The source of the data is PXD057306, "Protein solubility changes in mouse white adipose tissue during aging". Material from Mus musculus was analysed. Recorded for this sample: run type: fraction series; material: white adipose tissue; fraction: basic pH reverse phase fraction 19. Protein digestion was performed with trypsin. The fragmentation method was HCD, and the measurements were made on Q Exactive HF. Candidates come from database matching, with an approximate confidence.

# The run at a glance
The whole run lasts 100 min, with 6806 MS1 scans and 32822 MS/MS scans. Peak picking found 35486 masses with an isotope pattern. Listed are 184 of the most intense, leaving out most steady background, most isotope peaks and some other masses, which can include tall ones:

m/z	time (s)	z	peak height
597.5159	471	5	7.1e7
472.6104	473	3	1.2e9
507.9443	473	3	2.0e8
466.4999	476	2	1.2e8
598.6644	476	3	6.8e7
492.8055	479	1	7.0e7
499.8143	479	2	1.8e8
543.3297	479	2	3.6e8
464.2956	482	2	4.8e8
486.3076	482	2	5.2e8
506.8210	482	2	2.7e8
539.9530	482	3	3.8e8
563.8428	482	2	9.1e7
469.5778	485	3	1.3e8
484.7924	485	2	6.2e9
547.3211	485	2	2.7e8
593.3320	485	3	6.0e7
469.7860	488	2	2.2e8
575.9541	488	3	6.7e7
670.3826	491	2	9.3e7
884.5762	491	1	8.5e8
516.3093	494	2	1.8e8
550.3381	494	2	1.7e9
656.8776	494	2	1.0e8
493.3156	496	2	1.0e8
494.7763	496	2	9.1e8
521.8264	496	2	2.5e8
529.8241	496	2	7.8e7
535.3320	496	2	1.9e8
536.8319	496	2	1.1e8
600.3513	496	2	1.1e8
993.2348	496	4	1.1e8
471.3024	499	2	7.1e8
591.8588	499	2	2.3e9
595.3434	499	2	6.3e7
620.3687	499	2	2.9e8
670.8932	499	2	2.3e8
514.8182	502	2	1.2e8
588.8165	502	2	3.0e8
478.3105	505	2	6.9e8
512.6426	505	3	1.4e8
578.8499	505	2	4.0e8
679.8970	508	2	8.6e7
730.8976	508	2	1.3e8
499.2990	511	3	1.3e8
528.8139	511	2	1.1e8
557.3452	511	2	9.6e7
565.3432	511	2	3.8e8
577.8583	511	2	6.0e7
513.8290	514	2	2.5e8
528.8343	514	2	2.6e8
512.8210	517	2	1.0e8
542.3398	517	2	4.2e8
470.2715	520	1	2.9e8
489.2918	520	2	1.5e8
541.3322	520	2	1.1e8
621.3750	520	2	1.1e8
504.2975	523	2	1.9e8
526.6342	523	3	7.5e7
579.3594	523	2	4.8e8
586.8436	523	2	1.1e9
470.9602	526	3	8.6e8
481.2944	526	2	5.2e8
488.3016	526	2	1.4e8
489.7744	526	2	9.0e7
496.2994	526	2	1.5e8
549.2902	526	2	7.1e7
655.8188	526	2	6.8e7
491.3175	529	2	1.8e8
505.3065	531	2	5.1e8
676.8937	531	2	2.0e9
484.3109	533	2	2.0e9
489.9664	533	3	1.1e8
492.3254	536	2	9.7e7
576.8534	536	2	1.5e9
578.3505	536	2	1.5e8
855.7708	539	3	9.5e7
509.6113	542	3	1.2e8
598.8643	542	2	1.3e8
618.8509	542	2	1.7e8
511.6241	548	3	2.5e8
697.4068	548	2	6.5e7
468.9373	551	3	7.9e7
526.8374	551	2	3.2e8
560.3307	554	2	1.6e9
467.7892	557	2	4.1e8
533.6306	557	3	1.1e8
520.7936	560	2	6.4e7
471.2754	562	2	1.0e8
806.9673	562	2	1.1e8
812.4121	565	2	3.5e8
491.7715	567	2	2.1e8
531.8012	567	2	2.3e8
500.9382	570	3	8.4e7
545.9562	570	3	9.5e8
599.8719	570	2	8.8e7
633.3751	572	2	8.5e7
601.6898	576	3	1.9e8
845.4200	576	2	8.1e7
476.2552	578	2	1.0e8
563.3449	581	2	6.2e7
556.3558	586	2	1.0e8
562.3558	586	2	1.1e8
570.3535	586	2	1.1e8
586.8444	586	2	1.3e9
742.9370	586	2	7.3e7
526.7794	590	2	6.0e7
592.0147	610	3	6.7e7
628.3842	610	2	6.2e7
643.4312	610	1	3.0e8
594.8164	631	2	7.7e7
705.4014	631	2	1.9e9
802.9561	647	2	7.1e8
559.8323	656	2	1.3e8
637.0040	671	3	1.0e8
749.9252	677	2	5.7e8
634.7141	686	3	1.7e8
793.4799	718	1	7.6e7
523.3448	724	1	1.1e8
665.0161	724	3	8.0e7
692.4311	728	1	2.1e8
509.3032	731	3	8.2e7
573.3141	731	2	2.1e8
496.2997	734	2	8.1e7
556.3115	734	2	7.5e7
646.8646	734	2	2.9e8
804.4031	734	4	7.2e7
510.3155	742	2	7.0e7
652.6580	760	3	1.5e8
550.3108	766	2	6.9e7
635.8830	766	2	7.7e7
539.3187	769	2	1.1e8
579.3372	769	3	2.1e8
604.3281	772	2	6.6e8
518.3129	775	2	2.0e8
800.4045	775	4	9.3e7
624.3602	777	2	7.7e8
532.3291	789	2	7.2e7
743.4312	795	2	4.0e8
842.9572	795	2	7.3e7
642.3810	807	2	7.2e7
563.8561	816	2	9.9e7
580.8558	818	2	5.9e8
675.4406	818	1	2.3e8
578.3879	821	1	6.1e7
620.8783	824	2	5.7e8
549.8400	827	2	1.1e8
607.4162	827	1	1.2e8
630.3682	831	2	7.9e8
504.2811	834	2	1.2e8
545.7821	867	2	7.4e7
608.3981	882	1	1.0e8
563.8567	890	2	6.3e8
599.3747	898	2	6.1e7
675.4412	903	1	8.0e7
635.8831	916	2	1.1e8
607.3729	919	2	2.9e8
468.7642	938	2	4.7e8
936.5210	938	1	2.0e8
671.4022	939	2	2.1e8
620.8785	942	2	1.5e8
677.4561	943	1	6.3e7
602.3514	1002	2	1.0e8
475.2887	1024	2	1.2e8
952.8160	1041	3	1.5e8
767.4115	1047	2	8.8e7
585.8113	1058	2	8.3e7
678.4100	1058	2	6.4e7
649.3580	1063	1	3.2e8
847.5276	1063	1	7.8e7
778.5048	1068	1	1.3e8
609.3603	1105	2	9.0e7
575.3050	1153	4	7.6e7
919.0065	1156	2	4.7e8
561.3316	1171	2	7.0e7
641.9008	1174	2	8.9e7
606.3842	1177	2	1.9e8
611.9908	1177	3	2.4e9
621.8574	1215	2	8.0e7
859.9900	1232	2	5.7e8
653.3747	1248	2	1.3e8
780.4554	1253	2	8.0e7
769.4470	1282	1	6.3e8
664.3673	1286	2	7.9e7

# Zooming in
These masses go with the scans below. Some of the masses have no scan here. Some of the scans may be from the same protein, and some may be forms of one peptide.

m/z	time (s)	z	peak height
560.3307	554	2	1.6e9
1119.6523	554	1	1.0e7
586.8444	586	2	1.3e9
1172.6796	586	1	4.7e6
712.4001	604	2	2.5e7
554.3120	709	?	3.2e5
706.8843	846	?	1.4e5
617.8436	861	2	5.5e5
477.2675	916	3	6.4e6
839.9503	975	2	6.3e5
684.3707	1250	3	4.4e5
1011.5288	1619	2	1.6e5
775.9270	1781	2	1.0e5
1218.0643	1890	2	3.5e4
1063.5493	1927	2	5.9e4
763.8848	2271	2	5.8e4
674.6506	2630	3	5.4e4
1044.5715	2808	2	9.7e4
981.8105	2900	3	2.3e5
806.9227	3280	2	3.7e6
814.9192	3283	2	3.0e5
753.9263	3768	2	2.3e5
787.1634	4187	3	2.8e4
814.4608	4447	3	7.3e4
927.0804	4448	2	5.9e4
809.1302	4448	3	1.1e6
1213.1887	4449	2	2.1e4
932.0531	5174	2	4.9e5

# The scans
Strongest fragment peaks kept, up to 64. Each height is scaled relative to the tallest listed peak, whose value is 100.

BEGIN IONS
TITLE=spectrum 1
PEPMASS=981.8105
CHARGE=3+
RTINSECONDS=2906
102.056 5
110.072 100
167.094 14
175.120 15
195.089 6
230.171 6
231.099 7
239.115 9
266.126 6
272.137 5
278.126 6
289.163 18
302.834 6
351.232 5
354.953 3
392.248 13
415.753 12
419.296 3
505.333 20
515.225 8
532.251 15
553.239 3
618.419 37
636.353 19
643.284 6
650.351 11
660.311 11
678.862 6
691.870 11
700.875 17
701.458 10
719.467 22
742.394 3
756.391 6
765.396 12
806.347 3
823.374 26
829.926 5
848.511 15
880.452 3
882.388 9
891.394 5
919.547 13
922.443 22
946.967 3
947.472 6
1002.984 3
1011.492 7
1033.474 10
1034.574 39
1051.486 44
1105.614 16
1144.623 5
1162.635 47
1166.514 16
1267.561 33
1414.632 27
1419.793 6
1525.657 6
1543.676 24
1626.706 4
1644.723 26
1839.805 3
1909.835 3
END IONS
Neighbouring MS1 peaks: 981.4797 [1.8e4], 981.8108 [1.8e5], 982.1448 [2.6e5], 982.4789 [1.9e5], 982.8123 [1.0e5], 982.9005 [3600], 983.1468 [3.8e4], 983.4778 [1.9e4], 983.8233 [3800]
Interpreted peaks:
y1 +R: 175.120
y2 +N: 289.163
y4 +NE: 532.251
y5 +Q: 660.311
y6 +Y: 823.374
y7 +V: 922.443
y8 +E: 1051.486
y9 +D: 1166.514
y10 +T: 1267.561
y11 +F: 1414.632
y12 +E: 1543.676
y13 +T: 1644.723
y14(2+) +H: 891.394
y16 +AG: 1909.835
b1 +(+304.21)-S: 392.248
b2 +L: 505.333
b3 +L: 618.419
b4 +T: 719.467
b5 +E: 848.511
b6 +A: 919.547
b7 +D: 1034.574
b8 +A: 1105.614
b9 +G: 1162.635
b10(2+) +H: 650.351
b11(2+) +T: 700.875
b12(2+) +E: 765.396
b15(2+) +FTD: 946.967
b16(2+) +E: 1011.492
y2-NH3: 272.137
y4-NH3: 515.225
y5-NH3: 643.284
y6-NH3: 806.347
y8-H2O: 1033.474
y12-H2O: 1525.657
y13-H2O: 1626.706
y14-H2O(2+): 882.388
b4-H2O: 701.458
b9-H2O: 1144.623
b11-H2O(2+): 691.870
b12-H2O(2+): 756.391
b13-H2O(2+): 829.926
b14-H2O(2+): 880.452
internal GH-CO: 167.094
internal GH: 195.089
internal TE: 231.099
internal HT: 239.115
internal AGH: 266.126
imm. E: 102.056
imm. H: 110.072
b15(2+)+i: 947.472
Candidates, best first:
1. (+304.21)-SLLTEADAGHTEFTDEVYQNENR [99%]

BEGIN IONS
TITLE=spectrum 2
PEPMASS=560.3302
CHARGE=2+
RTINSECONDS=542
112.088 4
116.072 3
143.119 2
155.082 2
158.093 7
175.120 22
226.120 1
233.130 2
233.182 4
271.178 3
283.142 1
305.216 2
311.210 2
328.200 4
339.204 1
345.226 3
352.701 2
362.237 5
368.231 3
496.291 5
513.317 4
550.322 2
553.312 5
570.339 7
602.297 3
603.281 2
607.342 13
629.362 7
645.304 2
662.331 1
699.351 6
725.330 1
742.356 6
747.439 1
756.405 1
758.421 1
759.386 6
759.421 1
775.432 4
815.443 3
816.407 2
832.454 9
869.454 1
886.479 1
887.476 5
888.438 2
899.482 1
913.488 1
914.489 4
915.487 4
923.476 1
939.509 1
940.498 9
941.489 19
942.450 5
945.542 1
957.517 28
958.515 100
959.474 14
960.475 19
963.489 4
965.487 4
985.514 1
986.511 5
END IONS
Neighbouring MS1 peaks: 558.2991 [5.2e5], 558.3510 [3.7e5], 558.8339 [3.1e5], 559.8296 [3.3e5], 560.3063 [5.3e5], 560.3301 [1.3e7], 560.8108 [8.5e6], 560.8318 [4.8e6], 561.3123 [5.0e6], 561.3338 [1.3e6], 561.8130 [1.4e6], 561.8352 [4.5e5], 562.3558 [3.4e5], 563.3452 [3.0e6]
Interpreted peaks:
y1 +R: 175.120
y3 +GI: 345.226
y5 +PA: 513.317
y6 +G: 570.339
y8 +ST: 758.421
b1 +(+304.21)-G: 362.237
b3 +ST: 550.322
b4 +G: 607.342
b6 +PA: 775.432
b7 +G: 832.454
b8 +I: 945.542
y1-NH3: 158.093
y2-NH3: 271.178
y3-NH3: 328.200
y5-NH3: 496.291
y6-NH3: 553.312
a6: 747.439
internal GPA: 226.120
internal GPAG: 283.142
internal PAGI: 339.204
imm. R-NH3: 112.088
whole tag: 305.216
Candidates, best first:
1. (+304.21)-GSTGPAGIR [99%]

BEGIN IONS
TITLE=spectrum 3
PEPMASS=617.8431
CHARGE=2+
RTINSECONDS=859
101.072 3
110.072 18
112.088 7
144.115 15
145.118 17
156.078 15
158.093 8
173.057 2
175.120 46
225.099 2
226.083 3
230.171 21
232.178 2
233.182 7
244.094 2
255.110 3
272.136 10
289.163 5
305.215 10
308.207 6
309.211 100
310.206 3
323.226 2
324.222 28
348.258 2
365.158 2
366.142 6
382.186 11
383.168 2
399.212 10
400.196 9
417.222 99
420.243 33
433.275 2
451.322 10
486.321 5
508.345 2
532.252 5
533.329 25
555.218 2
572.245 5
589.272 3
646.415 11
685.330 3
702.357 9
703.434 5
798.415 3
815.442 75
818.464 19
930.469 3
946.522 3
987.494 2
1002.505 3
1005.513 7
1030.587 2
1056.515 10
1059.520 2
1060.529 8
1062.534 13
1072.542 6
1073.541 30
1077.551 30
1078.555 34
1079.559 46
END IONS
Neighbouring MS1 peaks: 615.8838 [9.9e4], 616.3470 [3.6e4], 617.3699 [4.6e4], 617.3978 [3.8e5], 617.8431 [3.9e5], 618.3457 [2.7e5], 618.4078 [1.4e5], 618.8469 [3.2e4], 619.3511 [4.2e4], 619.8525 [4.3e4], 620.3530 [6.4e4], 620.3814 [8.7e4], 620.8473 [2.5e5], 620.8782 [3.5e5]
Interpreted peaks:
y1 +R: 175.120
y2 +N: 289.163
y3 +Q: 417.222
y4 +D: 532.252
y5 +G: 589.272
y6 +I: 702.357
y7 +L: 815.442
b1 +(+304.21)-D: 420.243
b2 +L: 533.329
b3 +I: 646.415
b4 +G: 703.434
b5 +D: 818.464
b6 +Q: 946.522
y1-NH3: 158.093
y2-NH3: 272.136
y3-H2O: 399.212
y3-NH3: 400.196
y5-NH3: 572.245
y6-NH3: 685.330
y7-NH3: 798.415
internal GD: 173.057
internal DQ: 244.094
imm. Q: 101.072
imm. R-NH3: 112.088
whole tag: 305.215
Candidates, best first:
1. (+304.21)-DLIGDQNR [99%]

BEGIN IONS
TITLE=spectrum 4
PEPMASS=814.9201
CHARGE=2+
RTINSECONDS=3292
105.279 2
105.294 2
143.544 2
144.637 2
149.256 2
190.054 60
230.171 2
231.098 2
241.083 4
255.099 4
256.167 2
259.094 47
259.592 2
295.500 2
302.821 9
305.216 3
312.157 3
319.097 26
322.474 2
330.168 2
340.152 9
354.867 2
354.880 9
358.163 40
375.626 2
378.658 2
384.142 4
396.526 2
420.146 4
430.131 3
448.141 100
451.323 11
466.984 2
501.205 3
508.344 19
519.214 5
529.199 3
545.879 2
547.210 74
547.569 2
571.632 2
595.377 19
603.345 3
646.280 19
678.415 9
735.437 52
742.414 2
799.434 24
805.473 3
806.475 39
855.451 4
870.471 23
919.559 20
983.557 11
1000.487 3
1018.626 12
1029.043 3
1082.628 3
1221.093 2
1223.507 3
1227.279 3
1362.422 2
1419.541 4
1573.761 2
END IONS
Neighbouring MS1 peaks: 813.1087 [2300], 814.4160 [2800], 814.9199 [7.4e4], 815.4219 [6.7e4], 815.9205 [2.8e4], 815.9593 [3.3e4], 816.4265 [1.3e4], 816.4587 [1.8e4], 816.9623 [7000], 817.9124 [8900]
Interpreted peaks:
y1 +K(+304.21): 451.323
y2 +G: 508.344
y3 +S: 595.377
y4 +M(+15.99): 742.414
y5 +G: 799.434
y6 +A: 870.471
y7 +I: 983.557
y8 +V: 1082.628
b1 +(+42.01)-M(+15.99): 190.054
b2 +E: 319.097
b3 +E: 448.141
b4 +V: 547.210
b5 +V: 646.280
y4-CH4SO: 678.415
y5-CH4SO: 735.437
y6-CH4SO: 806.475
y7-CH4SO: 919.559
y8-CH4SO: 1018.626
b2-CH4SO: 255.099
b3-CH4SO: 384.142
b3-H2O: 430.131
b4-H2O: 529.199
a3: 420.146
a4: 519.214
internal EE-CO: 231.098
internal EE-H2O: 241.083
internal EE: 259.094
internal EEV-H2O: 340.152
internal EEV: 358.163
whole tag: 305.216
Candidates, best first:
1. (+42.01)-M(+15.99)EEVVIAGM(+15.99)SGK(+304.21) [99%]

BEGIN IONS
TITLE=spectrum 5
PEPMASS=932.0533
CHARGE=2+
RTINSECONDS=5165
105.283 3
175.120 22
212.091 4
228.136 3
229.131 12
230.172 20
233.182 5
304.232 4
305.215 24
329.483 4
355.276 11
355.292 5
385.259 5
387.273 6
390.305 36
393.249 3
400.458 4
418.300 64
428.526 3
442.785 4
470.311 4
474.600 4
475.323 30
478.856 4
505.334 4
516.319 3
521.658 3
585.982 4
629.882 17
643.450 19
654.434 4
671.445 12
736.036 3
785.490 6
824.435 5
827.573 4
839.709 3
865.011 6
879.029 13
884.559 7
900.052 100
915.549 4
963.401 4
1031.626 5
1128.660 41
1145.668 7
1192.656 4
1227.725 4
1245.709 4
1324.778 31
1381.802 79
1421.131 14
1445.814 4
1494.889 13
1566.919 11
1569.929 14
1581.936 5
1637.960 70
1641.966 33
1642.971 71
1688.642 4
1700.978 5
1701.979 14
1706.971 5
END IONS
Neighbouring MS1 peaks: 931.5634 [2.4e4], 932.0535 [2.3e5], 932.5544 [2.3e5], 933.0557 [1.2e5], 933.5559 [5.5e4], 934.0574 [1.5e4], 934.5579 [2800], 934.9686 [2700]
Interpreted peaks:
y1 +R: 175.120
y3 +VL: 387.273
y11: 1192.656
y14 +GPV: 1445.814
b1 +(+304.21)-L: 418.300
b2 +G: 475.323
b4 +PV: 671.445
b6 +GG: 785.490
b7 +V: 884.559
b8 +F: 1031.626
b9 +N: 1145.668
y4-CH4SO: 470.311
y6-CH4SO: 654.434
y8-CH4SO: 915.549
y11-CH4SO: 1128.660
y12-CH4SO: 1227.725
y13-CH4SO: 1324.778
y14-CH4SO: 1381.802
a1: 390.305
a4: 643.450
p-CH4SO(2+): 900.052
whole tag: 305.215
Candidates, best first:
1. (+304.21)-LGPVGGVFNLAM(+15.99)VLR [99%]

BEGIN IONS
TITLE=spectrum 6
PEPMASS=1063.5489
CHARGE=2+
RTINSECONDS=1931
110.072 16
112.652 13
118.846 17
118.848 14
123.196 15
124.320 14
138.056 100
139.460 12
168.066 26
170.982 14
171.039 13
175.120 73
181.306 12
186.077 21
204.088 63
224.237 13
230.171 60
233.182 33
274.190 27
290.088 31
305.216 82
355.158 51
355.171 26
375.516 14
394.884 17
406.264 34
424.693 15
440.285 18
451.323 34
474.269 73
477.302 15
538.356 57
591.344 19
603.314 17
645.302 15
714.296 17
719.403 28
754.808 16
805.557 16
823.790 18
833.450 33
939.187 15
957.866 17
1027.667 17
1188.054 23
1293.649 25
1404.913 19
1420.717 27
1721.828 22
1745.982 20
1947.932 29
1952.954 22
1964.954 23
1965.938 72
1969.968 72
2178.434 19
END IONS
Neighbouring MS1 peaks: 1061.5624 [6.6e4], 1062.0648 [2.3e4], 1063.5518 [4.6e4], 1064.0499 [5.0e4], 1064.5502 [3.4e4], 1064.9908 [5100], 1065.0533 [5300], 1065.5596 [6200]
Interpreted peaks:
y1 +R: 175.120
y2 +V: 274.190
y4 +AE: 474.269
y5 +E: 603.314
y11: 1293.649
b1 +(+304.21)-T: 406.264
b2 +A: 477.302
b3 +N: 591.344
b4 +Q: 719.403
b5 +N: 833.450
whole tag: 305.216
Candidates, best first:
1. (+304.21)-TANQNFSSQLQEAEVR [99%]

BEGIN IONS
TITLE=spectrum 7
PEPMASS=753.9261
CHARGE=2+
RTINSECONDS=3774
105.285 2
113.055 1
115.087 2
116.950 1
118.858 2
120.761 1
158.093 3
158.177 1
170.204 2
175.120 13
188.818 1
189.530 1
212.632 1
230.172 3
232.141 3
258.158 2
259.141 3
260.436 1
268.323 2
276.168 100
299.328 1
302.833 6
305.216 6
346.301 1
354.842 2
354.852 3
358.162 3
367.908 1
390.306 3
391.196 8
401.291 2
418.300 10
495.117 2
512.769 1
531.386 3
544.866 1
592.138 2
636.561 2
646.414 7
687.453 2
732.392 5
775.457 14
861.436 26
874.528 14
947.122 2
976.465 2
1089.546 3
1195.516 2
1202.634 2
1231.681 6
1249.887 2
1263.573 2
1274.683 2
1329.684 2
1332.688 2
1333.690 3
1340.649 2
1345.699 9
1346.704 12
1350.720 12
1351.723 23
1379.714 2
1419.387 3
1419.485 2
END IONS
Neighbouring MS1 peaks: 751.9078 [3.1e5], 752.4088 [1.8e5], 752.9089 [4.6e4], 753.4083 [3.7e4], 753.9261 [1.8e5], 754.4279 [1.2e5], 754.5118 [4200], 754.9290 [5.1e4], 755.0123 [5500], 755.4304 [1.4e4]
Interpreted peaks:
y1 +R: 175.120
y2 +T: 276.168
y3 +D: 391.196
y6 +VIE: 732.392
y7 +E: 861.436
y8 +D: 976.465
y9 +I: 1089.546
b1 +(+304.21)-L: 418.300
b2 +I: 531.386
b3 +D: 646.414
b4 +E: 775.457
b5 +V: 874.528
b8 +IED: 1231.681
y1-NH3: 158.093
y2-H2O: 258.158
y2-NH3: 259.141
a1: 390.306
internal IDE: 358.162
whole tag: 305.216
Candidates, best first:
1. (+304.21)-LIDEVIEDTR [99%]

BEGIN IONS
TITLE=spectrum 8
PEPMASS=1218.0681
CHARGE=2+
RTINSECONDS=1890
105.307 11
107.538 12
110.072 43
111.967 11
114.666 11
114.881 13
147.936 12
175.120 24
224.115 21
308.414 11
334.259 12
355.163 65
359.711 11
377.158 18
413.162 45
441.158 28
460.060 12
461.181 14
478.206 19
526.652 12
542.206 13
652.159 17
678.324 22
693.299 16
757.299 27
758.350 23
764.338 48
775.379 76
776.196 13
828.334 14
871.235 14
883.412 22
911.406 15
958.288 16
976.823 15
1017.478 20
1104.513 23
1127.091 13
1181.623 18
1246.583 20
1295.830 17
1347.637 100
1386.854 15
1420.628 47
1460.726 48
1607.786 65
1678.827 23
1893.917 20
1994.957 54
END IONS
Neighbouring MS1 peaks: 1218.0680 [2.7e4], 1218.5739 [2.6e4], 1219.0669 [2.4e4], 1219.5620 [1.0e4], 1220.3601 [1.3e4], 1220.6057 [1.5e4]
Interpreted peaks:
y1 +R: 175.120
y5: 678.324
y6 +P: 775.379
y9 +GGQ: 1017.478
y10 +S: 1104.513
y12 +AA: 1246.583
y13 +T: 1347.637
y14 +I: 1460.726
y15 +F: 1607.786
y16 +A: 1678.827
y18 +SQ: 1893.917
y19 +T: 1994.957
b3 +(+42.01)-M(+15.99)NH: 441.158
b4 +T: 542.206
b6 +SQ: 757.299
b7 +A: 828.334
y6-NH3: 758.350
b3-CH4SO: 377.158
b4-CH4SO: 478.206
b6-CH4SO: 693.299
b7-CH4SO: 764.338
b8-CH4SO: 911.406
a3: 413.162
imm. H: 110.072
Candidates, best first:
1. (+42.01)-M(+15.99)NHTSQAFITAASGGQPPNYER [99%]

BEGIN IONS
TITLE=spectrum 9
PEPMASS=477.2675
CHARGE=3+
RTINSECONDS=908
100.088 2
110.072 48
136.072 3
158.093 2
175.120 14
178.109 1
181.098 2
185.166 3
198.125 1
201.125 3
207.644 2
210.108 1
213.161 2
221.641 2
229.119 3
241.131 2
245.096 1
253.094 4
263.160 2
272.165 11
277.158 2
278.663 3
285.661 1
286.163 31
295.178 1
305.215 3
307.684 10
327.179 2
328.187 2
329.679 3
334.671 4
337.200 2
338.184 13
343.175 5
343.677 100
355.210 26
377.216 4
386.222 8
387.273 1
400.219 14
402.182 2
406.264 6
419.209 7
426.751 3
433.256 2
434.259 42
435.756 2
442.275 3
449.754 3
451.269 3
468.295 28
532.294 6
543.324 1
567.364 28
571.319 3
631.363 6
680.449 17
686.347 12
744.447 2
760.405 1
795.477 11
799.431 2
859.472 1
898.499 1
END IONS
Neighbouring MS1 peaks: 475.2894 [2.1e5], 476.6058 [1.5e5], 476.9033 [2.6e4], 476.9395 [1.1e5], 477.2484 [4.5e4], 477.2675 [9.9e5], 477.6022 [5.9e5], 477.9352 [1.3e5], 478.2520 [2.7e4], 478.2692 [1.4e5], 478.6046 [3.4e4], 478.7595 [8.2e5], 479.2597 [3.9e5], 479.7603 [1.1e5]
Interpreted peaks:
y1 +R: 175.120
y3 +PM(+15.99): 419.209
y3(2+): 210.108
y4 +L: 532.294
y5 +V: 631.363
y6 +L: 744.447
y7 +D: 859.472
b1 +(+304.21)-E: 434.259
b2 +H: 571.319
b2(2+): 286.163
b3 +D: 686.347
b3(2+): 343.677
b4 +L: 799.431
b4(2+): 400.219
b5 +V: 898.499
b5(2+): 449.754
y1-NH3: 158.093
y3-CH4SO: 355.210
y3-NH3: 402.182
y3-CH4SO(2+): 178.109
y4-CH4SO: 468.295
y5-CH4SO: 567.364
y6-CH4SO: 680.449
y7-CH4SO: 795.477
b2-H2O(2+): 277.158
b3-H2O(2+): 334.671
a1: 406.264
a2: 543.324
internal LV-CO: 185.166
internal DL-CO: 201.125
internal LV: 213.161
internal DL: 229.119
internal PM(+15.99): 245.096
internal HD: 253.094
internal DLV: 328.187
imm. H: 110.072
whole tag: 305.215
Candidates, best first:
1. (+304.21)-EHDLVLPM(+15.99)R [99%]

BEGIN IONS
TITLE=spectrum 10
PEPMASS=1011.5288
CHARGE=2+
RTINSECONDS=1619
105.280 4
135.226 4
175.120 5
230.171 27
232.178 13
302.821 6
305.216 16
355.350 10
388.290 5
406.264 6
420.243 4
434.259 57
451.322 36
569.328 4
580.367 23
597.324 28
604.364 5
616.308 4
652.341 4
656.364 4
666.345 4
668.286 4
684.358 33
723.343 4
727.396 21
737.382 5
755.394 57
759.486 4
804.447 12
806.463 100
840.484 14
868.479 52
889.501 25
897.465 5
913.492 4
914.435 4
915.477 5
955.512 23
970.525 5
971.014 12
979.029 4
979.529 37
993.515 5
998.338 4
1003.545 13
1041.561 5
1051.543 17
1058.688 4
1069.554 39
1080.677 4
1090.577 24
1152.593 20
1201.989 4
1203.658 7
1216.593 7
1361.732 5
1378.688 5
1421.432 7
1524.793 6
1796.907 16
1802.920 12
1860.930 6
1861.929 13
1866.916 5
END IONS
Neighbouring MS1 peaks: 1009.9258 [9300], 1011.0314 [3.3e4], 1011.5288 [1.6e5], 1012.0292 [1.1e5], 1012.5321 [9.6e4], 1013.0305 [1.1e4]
Interpreted peaks:
y1 +K(+304.21): 451.322
y2 +E: 580.367
y4 +PE: 806.463
b1 +(+304.21)-E: 434.259
b2 +Y: 597.324
b3 +S: 684.358
b4 +A: 755.394
b5 +L: 868.479
b6 +S: 955.512
b7 +N: 1069.554
b8 +M(+15.99): 1216.593
y5-CH4SO: 889.501
y6-CH4SO: 1003.545
y7-CH4SO: 1090.577
y8-CH4SO: 1203.658
y10-CH4SO: 1361.732
y11-CH4SO: 1524.793
b3-H2O: 666.345
b4-H2O: 737.382
b7-H2O: 1051.543
b8-CH4SO: 1152.593
b10-CH4SO: 1378.688
a1: 406.264
a2: 569.328
a3: 656.364
a4: 727.396
a5: 840.484
a7: 1041.561
p-CH4SO(2+): 979.529
whole tag: 305.216
Candidates, best first:
1. (+304.21)-EYSALSNM(+15.99)PEEK(+304.21) [99%]

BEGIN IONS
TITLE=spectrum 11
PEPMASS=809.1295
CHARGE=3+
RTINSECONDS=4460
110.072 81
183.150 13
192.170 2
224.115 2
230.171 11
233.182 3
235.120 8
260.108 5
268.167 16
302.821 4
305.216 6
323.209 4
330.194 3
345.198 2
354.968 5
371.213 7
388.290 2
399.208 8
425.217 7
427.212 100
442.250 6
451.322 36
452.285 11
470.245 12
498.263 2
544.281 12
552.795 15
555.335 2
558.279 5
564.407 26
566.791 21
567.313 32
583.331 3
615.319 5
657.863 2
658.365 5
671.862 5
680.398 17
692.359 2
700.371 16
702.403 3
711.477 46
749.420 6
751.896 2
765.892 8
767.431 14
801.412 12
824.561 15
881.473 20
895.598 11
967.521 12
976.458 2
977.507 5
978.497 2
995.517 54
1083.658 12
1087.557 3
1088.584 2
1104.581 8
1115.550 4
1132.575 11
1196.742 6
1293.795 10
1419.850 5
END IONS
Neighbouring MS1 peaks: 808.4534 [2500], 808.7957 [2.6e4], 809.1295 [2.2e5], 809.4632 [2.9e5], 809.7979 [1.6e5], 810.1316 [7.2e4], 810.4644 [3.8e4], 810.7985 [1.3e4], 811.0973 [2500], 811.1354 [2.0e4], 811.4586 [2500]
Interpreted peaks:
y1 +K(+304.21): 451.322
y2 +L: 564.407
y3 +F: 711.477
y4 +I: 824.561
y5 +A: 895.598
y7 +GM: 1083.658
y8 +L: 1196.742
y9 +P: 1293.795
b1 +(+304.21)-F: 452.285
b2 +D: 567.313
b3 +L: 680.398
b4 +S: 767.431
b5 +N: 881.473
b6 +N: 995.517
b7 +H: 1132.575
b7(2+): 566.791
b8(2+) +P: 615.319
b9(2+) +L: 671.862
b10(2+) +G: 700.371
b11(2+) +M: 765.892
b12(2+) +A: 801.412
b4-H2O: 749.420
b6-H2O: 977.507
b6-NH3: 978.497
b7-NH3: 1115.550
b7-NH3(2+): 558.279
a6: 967.521
a7: 1104.581
internal HP: 235.120
internal GMA: 260.108
internal PLG: 268.167
internal PLGM: 399.208
internal PLGMA: 470.245
internal PLGMAI: 583.331
imm. H: 110.072
whole tag: 305.216
Candidates, best first:
1. (+304.21)-FDLSNNHPLGMAIFLK(+304.21) [99%]

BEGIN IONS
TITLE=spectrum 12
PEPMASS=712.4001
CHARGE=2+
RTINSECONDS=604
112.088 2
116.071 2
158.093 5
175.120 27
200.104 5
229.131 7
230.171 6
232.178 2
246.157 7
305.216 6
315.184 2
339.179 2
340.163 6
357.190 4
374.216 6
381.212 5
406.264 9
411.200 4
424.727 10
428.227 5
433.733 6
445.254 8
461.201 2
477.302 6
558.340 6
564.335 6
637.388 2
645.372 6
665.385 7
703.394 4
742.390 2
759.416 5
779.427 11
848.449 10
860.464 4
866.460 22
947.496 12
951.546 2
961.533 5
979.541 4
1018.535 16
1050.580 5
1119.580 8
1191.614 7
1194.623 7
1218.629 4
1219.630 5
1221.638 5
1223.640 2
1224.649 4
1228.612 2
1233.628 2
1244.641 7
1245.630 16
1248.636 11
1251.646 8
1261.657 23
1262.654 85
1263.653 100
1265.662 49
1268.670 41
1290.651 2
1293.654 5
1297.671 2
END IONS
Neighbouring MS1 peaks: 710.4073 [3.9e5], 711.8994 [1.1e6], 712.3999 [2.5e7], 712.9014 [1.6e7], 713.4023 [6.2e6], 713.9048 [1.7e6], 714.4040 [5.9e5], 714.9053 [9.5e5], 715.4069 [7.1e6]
Interpreted peaks:
y1 +R: 175.120
y2 +A: 246.157
y3 +Q: 374.216
y4 +A: 445.254
y5 +I: 558.340
y6 +S: 645.372
y7 +N: 759.416
y8 +T: 860.464
y9 +S: 947.496
y10 +A: 1018.535
b1 +(+304.21)-T: 406.264
b2 +A: 477.302
b3 +S: 564.335
b4 +T: 665.385
b5 +N: 779.427
b6 +S: 866.460
b7 +I: 979.541
b8 +A: 1050.580
y1-NH3: 158.093
y2-NH3: 229.131
y3-NH3: 357.190
y4-NH3: 428.227
y7-NH3: 742.390
b6-H2O: 848.449
b7-H2O: 961.533
a4: 637.388
a7: 951.546
p-H2O(2+): 703.394
imm. R-NH3: 112.088
whole tag: 305.216
Candidates, best first:
1. (+304.21)-TASTNSIAQAR [99%]

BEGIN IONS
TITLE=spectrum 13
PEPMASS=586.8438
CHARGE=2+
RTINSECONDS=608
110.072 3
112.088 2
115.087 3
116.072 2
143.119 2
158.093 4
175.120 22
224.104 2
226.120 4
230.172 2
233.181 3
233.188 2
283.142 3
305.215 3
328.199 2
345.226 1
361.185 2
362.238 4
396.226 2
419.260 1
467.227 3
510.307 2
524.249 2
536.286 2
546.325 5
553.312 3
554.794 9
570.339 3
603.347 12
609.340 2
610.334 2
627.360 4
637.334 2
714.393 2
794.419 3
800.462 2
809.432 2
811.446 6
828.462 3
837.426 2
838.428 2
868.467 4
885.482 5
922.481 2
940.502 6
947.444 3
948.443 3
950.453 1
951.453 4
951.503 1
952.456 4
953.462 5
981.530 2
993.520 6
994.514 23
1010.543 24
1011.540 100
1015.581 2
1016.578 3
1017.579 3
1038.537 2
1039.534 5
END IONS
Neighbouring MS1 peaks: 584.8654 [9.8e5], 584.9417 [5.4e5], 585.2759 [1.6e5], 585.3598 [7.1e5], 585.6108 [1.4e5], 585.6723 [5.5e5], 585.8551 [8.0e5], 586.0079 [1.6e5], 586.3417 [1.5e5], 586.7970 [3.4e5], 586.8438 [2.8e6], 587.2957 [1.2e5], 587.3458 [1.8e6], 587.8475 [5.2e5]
Interpreted peaks:
y1 +R: 175.120
y3 +GI: 345.226
y5 +PQ: 570.339
y6 +G: 627.360
y7 +S: 714.393
y8 +P: 811.446
b1 +(+304.21)-G: 362.238
b3 +PS: 546.325
b4 +G: 603.347
b6 +PQ: 828.462
b7 +G: 885.482
y1-NH3: 158.093
y3-NH3: 328.199
y5-NH3: 553.312
y6-NH3: 610.334
y8-NH3: 794.419
b8-NH3: 981.530
a6: 800.462
internal GPQ: 283.142
internal PQGI: 396.226
internal PSGPQ: 467.227
internal PSGPQG: 524.249
imm. R-NH3: 112.088
whole tag: 305.215
Candidates, best first:
1. (+304.21)-GPSGPQGIR [99%]

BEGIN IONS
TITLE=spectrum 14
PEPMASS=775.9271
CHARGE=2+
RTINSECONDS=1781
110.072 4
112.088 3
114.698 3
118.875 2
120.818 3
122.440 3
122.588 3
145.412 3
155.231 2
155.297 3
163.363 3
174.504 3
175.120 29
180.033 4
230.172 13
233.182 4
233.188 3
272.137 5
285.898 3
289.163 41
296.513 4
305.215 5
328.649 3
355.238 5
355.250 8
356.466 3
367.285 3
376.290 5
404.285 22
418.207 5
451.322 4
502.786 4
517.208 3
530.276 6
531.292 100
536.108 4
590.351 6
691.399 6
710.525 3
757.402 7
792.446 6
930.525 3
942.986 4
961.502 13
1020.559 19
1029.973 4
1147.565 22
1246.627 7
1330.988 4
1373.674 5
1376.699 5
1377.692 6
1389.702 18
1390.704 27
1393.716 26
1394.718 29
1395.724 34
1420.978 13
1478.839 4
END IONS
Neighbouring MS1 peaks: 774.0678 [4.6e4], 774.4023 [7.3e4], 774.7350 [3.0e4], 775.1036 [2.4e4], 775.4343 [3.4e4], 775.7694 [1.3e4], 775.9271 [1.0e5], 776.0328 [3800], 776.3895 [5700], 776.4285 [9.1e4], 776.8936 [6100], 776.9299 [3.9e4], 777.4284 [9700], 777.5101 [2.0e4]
Interpreted peaks:
y1 +R: 175.120
y2 +N: 289.163
y3 +E: 418.207
y4 +L: 531.292
y8: 961.502
y10 +GE: 1147.565
b1 +(+304.21)-V: 404.285
b3 +GE: 590.351
b4 +T: 691.399
b5 +T: 792.446
b7 +ID: 1020.559
y2-NH3: 272.137
a1: 376.290
imm. R-NH3: 112.088
whole tag: 305.215
Candidates, best first:
1. (+304.21)-VGETTIDLENR [99%]

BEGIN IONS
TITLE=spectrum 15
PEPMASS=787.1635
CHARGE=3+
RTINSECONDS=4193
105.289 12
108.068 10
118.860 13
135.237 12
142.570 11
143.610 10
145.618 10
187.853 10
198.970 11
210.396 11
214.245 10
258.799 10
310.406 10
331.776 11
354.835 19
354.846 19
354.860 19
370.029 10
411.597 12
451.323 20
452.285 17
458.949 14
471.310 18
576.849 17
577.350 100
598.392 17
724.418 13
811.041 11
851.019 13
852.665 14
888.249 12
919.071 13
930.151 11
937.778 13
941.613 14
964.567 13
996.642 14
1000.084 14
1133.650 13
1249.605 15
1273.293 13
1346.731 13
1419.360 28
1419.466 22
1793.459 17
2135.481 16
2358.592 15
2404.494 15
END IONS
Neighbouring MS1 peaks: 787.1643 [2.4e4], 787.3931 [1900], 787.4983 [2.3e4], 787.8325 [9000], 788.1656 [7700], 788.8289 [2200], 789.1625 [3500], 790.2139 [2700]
Interpreted peaks:
y1 +K(+304.21): 451.323
y2 +F: 598.392
y6: 996.642
b1 +(+304.21)-F: 452.285
b3 +GK(+304.21): 941.613
b3(2+): 471.310
b5(2+) +PD: 577.350
Candidates, best first:
1. (+304.21)-FGK(+304.21)PDPIVSVIFK(+304.21) [99%]

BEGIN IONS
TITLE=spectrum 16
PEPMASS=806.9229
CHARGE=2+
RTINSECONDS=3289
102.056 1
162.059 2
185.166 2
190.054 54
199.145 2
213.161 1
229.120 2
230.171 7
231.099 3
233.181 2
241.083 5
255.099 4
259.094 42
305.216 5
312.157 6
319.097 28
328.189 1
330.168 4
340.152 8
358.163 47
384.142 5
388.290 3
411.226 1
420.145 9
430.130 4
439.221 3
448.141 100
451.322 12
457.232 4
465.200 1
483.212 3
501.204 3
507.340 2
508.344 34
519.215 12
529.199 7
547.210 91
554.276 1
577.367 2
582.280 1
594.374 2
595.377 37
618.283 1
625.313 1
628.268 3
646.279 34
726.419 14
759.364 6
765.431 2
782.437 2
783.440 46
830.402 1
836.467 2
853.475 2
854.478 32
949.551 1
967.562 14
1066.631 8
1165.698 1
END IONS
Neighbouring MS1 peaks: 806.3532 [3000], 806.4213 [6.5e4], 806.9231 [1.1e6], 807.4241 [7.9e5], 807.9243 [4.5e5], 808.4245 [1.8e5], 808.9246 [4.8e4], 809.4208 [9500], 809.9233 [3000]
Against scan 4, the neutral mass is about 15.99 Da lighter. The peaks in common include that scan's b1, b2, b3, b4, b5, y1, y2 and y3. Moved by the same mass: that scan's y4 to 726.419, y5 to 783.440, y6 to 854.478, y7 to 967.562, y8 to 1066.631.
Interpreted peaks:
y1 +K(+304.21): 451.322
y2 +G: 508.344
y3 +S: 595.377
y4 +M: 726.419
y5 +G: 783.440
y6 +A: 854.478
y7 +I: 967.562
y8 +V: 1066.631
y9 +V: 1165.698
b1 +(+42.01)-M(+15.99): 190.054
b2 +E: 319.097
b3 +E: 448.141
b4 +V: 547.210
b5 +V: 646.279
b6 +I: 759.364
b7 +A: 830.402
y3-H2O: 577.367
y5-H2O: 765.431
y6-H2O: 836.467
y7-H2O: 949.551
b2-CH4SO: 255.099
b3-CH4SO: 384.142
b3-H2O: 430.130
b4-CH4SO: 483.212
b4-H2O: 529.199
b5-CH4SO: 582.280
b5-H2O: 628.268
a1: 162.059
a3: 420.145
a4: 519.215
a5: 618.283
internal VI-CO: 185.166
internal VV: 199.145
internal VI: 213.161
internal EV: 229.120
internal EE-CO: 231.099
internal EE-H2O: 241.083
internal EE: 259.094
internal EVV: 328.189
internal EEV-H2O: 340.152
internal EEV: 358.163
internal EEVV: 457.232
imm. E: 102.056
whole tag: 305.216
Candidates, best first:
1. (+42.01)-M(+15.99)EEVVIAGMSGK(+304.21) [99%]

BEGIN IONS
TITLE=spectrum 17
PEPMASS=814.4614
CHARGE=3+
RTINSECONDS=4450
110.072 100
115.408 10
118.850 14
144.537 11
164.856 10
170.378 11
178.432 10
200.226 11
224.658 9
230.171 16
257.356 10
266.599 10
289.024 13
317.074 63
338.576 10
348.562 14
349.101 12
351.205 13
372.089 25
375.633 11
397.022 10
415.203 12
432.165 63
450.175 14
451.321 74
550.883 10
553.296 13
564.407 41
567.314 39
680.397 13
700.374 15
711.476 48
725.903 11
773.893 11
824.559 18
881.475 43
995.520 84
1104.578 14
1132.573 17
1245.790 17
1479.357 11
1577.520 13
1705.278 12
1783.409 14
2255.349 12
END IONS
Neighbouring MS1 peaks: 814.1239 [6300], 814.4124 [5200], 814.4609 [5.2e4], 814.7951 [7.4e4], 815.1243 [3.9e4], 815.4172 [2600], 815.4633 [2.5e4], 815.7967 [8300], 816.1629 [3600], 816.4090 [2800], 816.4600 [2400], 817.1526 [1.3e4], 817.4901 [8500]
Relative to scan 11, this peptide measures about 16.00 Da heavier. Recurring here: scan 11's b5, b6, b7, b10(2+), y1, y2, y3 and y4. Shifted by that mass, divided by the ion's charge: that scan's b11(2+) to 773.893.
Interpreted peaks:
y1 +K(+304.21): 451.321
y2 +L: 564.407
y3 +F: 711.476
y4 +I: 824.559
b2 +(+304.21)-FD: 567.314
b3 +L: 680.397
b5 +SN: 881.475
b6 +N: 995.520
b7 +H: 1132.573
b10(2+) +PLG: 700.374
b11(2+) +M(+15.99): 773.893
y9-CH4SO: 1245.790
a7: 1104.578
internal PLGM(+15.99): 415.203
imm. H: 110.072
Candidates, best first:
1. (+304.21)-FDLSNNHPLGM(+15.99)AIFLK(+304.21) [99%]

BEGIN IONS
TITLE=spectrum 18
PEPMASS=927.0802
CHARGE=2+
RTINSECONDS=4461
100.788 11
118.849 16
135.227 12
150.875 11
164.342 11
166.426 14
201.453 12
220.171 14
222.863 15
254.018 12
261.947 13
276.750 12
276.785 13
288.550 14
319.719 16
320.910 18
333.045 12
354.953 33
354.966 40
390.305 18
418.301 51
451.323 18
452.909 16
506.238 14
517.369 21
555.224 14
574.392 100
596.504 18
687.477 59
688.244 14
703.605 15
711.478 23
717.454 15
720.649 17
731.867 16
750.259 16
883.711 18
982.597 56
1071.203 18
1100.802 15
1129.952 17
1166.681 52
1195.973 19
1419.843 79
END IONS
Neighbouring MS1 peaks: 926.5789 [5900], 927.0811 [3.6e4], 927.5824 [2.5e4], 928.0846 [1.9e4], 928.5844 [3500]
Interpreted peaks:
y1 +K(+304.21): 451.323
y3 +LF: 711.478
y6 +PSS: 982.597
y8 +PS: 1166.681
b1 +(+304.21)-I: 418.301
b2 +V: 517.369
b3 +G: 574.392
b4 +I: 687.477
a1: 390.305
Candidates, best first:
1. (+304.21)-IVGIPSPSSLFK(+304.21) [99%]

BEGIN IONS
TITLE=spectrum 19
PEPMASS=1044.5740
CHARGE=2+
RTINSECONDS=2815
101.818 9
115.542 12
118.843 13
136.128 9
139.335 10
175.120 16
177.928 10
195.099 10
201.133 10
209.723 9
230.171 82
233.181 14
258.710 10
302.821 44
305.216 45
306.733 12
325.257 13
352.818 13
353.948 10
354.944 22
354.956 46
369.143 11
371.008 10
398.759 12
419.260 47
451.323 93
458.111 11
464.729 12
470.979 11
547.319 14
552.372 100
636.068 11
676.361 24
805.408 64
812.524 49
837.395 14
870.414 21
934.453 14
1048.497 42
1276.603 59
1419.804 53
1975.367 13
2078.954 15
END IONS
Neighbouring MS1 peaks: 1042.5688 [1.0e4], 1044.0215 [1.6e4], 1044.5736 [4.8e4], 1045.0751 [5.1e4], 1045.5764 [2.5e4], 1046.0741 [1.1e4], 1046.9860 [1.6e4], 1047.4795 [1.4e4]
Interpreted peaks:
y1 +K(+304.21): 451.323
y2 +T: 552.372
y4 +FI: 812.524
b1 +(+304.21)-N: 419.260
b2 +Q: 547.319
b3 +E: 676.361
b4 +E: 805.408
b5 +E: 934.453
b6 +N: 1048.497
b8 +LD: 1276.603
whole tag: 305.216
Candidates, best first:
1. (+304.21)-NQEEENLDFITK(+304.21) [90%]

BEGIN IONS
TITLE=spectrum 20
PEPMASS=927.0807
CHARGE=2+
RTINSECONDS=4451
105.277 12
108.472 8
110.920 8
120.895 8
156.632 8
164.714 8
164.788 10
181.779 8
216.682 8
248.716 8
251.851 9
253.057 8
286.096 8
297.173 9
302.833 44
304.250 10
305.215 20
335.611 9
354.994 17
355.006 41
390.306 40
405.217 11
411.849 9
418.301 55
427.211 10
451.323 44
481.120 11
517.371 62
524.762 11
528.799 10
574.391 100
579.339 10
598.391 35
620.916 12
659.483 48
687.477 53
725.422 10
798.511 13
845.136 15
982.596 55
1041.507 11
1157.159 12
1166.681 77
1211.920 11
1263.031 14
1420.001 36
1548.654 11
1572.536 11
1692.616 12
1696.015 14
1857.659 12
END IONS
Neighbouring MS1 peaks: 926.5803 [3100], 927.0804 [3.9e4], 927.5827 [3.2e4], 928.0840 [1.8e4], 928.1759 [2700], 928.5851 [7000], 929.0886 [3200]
The same precursor as scan 18 and at about the same time. Recurring here: scan 18's b1, b2, b3, b4, y1, y6 and y8.
Interpreted peaks:
y1 +K(+304.21): 451.323
y2 +F: 598.391
y4 +SL: 798.511
y6 +PS: 982.596
y8 +PS: 1166.681
b1 +(+304.21)-I: 418.301
b2 +V: 517.371
b3 +G: 574.391
b4 +I: 687.477
a1: 390.306
a4: 659.483
whole tag: 305.215
Candidates, best first:
1. (+304.21)-IVGIPSPSSLFK(+304.21) [99%]

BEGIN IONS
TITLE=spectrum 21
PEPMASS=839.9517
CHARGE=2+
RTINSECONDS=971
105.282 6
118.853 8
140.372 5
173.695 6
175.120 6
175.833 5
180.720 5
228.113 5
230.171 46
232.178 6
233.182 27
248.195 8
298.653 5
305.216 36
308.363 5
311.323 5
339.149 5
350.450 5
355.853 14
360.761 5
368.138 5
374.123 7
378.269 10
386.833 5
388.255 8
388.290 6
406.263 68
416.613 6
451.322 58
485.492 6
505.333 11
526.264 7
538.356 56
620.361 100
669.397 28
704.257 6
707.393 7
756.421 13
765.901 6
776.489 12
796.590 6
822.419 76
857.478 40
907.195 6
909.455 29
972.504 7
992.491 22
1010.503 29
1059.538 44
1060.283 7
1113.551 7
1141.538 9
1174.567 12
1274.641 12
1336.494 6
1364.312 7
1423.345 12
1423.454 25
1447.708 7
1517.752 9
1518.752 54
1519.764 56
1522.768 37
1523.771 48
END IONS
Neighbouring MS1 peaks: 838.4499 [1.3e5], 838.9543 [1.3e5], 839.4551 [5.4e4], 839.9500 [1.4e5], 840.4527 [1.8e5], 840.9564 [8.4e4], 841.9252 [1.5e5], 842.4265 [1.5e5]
Interpreted peaks:
y1 +K(+304.21): 451.322
y2 +S: 538.356
y3 +M: 669.397
y5 +ST: 857.478
y6 +D: 972.504
y7 +S: 1059.538
y8 +D: 1174.567
b1 +(+304.21)-T: 406.263
b2 +V: 505.333
b3 +D: 620.361
b4 +S: 707.393
b5 +D: 822.419
b6 +S: 909.455
b7 +T: 1010.503
b8 +M: 1141.538
b7-H2O: 992.491
a1: 378.269
a8: 1113.551
whole tag: 305.216
Candidates, best first:
1. (+304.21)-TVDSDSTMSK(+304.21) [99%]

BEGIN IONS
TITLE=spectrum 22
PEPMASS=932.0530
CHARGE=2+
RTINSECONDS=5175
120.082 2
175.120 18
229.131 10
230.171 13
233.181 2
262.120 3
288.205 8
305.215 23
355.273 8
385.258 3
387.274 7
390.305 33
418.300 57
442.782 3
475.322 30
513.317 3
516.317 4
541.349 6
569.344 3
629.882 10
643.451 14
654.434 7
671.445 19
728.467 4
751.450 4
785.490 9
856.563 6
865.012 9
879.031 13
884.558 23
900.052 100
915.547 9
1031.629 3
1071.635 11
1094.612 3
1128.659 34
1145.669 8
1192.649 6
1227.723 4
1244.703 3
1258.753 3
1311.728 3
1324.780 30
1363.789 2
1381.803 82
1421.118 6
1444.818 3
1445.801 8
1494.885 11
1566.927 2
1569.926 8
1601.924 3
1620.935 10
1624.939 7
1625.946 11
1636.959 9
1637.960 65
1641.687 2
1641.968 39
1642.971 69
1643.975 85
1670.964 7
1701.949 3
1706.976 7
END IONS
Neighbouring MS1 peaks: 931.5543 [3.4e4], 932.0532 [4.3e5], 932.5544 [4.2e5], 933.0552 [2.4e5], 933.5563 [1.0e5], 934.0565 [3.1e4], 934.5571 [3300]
Same precursor as scan 5 and at about the same time. Recurring here: that scan's b6, b7, b8, b9, y1, y3, y11 and y14.
Interpreted peaks:
y1 +R: 175.120
y2 +L: 288.205
y3 +V: 387.274
y11: 1192.649
y14 +GPV: 1445.801
b1 +(+304.21)-L: 418.300
b2 +G: 475.322
b4 +PV: 671.445
b5 +G: 728.467
b6 +G: 785.490
b7 +V: 884.558
b8 +F: 1031.629
b9 +N: 1145.669
b10 +L: 1258.753
y5-CH4SO: 541.349
y6-CH4SO: 654.434
y8-CH4SO: 915.547
y10-CH4SO: 1071.635
y11-CH4SO: 1128.659
y12-CH4SO: 1227.723
y13-CH4SO: 1324.780
y14-CH4SO: 1381.803
b14-H2O: 1670.964
a1: 390.305
a4: 643.451
a7: 856.563
p-CH4SO(2+): 900.052
imm. F: 120.082
whole tag: 305.215
Candidates, best first:
1. (+304.21)-LGPVGGVFNLAM(+15.99)VLR [99%]

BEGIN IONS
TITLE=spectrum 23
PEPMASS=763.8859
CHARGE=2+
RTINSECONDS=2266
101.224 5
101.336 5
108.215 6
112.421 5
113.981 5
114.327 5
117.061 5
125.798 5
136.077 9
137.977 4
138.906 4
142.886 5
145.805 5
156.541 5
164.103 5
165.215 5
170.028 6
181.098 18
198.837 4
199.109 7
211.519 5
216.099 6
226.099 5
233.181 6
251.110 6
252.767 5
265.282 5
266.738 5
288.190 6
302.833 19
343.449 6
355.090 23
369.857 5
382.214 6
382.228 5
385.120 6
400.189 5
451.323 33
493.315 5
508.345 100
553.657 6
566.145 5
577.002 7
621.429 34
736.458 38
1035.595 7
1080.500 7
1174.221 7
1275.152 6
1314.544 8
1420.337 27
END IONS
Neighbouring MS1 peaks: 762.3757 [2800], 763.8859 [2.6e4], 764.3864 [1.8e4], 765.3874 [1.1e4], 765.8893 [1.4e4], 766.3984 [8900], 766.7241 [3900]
Interpreted peaks:
y1 +K(+304.21): 451.323
y2 +G: 508.345
y3 +I: 621.429
y4 +D: 736.458
Candidates, best first:
1. (+42.01)-MWNSTEDIGK(+304.21) [50%]

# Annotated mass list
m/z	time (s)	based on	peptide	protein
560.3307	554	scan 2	(+304.21)-GSTGPAGIR	Col1a2
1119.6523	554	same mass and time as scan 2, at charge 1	(+304.21)-GSTGPAGIR	Col1a2
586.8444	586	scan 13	(+304.21)-GPSGPQGIR	Col1a2
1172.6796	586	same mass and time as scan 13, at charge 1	(+304.21)-GPSGPQGIR	Col1a2
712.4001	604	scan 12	(+304.21)-TASTNSIAQAR	Gng12
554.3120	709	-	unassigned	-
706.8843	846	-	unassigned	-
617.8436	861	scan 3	(+304.21)-DLIGDQNR	Myof
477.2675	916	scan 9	(+304.21)-EHDLVLPM(+15.99)R	Fasn
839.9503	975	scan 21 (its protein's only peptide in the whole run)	(+304.21)-TVDSDSTMSK(+304.21)	Aplp2 (rests on one peptide)
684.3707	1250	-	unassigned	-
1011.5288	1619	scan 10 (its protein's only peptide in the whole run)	(+304.21)-EYSALSNM(+15.99)PEEK(+304.21)	Enpep (rests on one peptide)
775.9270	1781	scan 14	(+304.21)-VGETTIDLENR	Myof
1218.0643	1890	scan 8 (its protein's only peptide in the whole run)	(+42.01)-M(+15.99)NHTSQAFITAASGGQPPNYER	Ifitm3 (rests on one peptide)
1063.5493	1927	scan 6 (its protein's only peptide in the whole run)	(+304.21)-TANQNFSSQLQEAEVR	Dmpk (rests on one peptide)
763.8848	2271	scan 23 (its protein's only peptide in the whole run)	(+42.01)-MWNSTEDIGK(+304.21) (only a guess)	Zdhhc17, if the peptide is right (rests on one peptide)
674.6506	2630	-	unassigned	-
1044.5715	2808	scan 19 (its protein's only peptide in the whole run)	(+304.21)-NQEEENLDFITK(+304.21)	Zng1 (rests on one peptide)
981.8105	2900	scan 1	(+304.21)-SLLTEADAGHTEFTDEVYQNENR	Myof
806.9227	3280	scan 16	(+42.01)-M(+15.99)EEVVIAGMSGK(+304.21)	Fasn
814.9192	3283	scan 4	(+42.01)-M(+15.99)EEVVIAGM(+15.99)SGK(+304.21)	Fasn
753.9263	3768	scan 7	(+304.21)-LIDEVIEDTR	Myof
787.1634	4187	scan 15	(+304.21)-FGK(+304.21)PDPIVSVIFK(+304.21)	Myof
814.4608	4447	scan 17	(+304.21)-FDLSNNHPLGM(+15.99)AIFLK(+304.21)	Fasn
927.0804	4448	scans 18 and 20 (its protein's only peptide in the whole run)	(+304.21)-IVGIPSPSSLFK(+304.21)	Fryl (rests on one peptide)
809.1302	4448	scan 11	(+304.21)-FDLSNNHPLGMAIFLK(+304.21)	Fasn
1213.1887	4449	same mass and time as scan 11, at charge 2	(+304.21)-FDLSNNHPLGMAIFLK(+304.21)	Fasn
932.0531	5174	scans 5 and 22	(+304.21)-LGPVGGVFNLAM(+15.99)VLR	Fasn

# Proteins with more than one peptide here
- Scans 1, 3, 7, 14 and 15: 5 peptides of Myoferlin (Myof, Q69ZN7). These scans cover residues 17-29, 90-97, 681-690, 905-927 and 1621-1631 of its 2048 residues.
- Scans 2 and 13: 2 peptides of Collagen alpha-2(I) chain (Col1a2, Q01149). These scans cover residues 430-438 and 1003-1011 of its 1372 residues.
- Scans 4, 5, 9, 11, 16, 17 and 22: 4 peptides of Fatty acid synthase (Fasn, P19096). These scans cover residues 1-12, 1765-1780, 1955-1969 and 2163-2171 of its 2504 residues.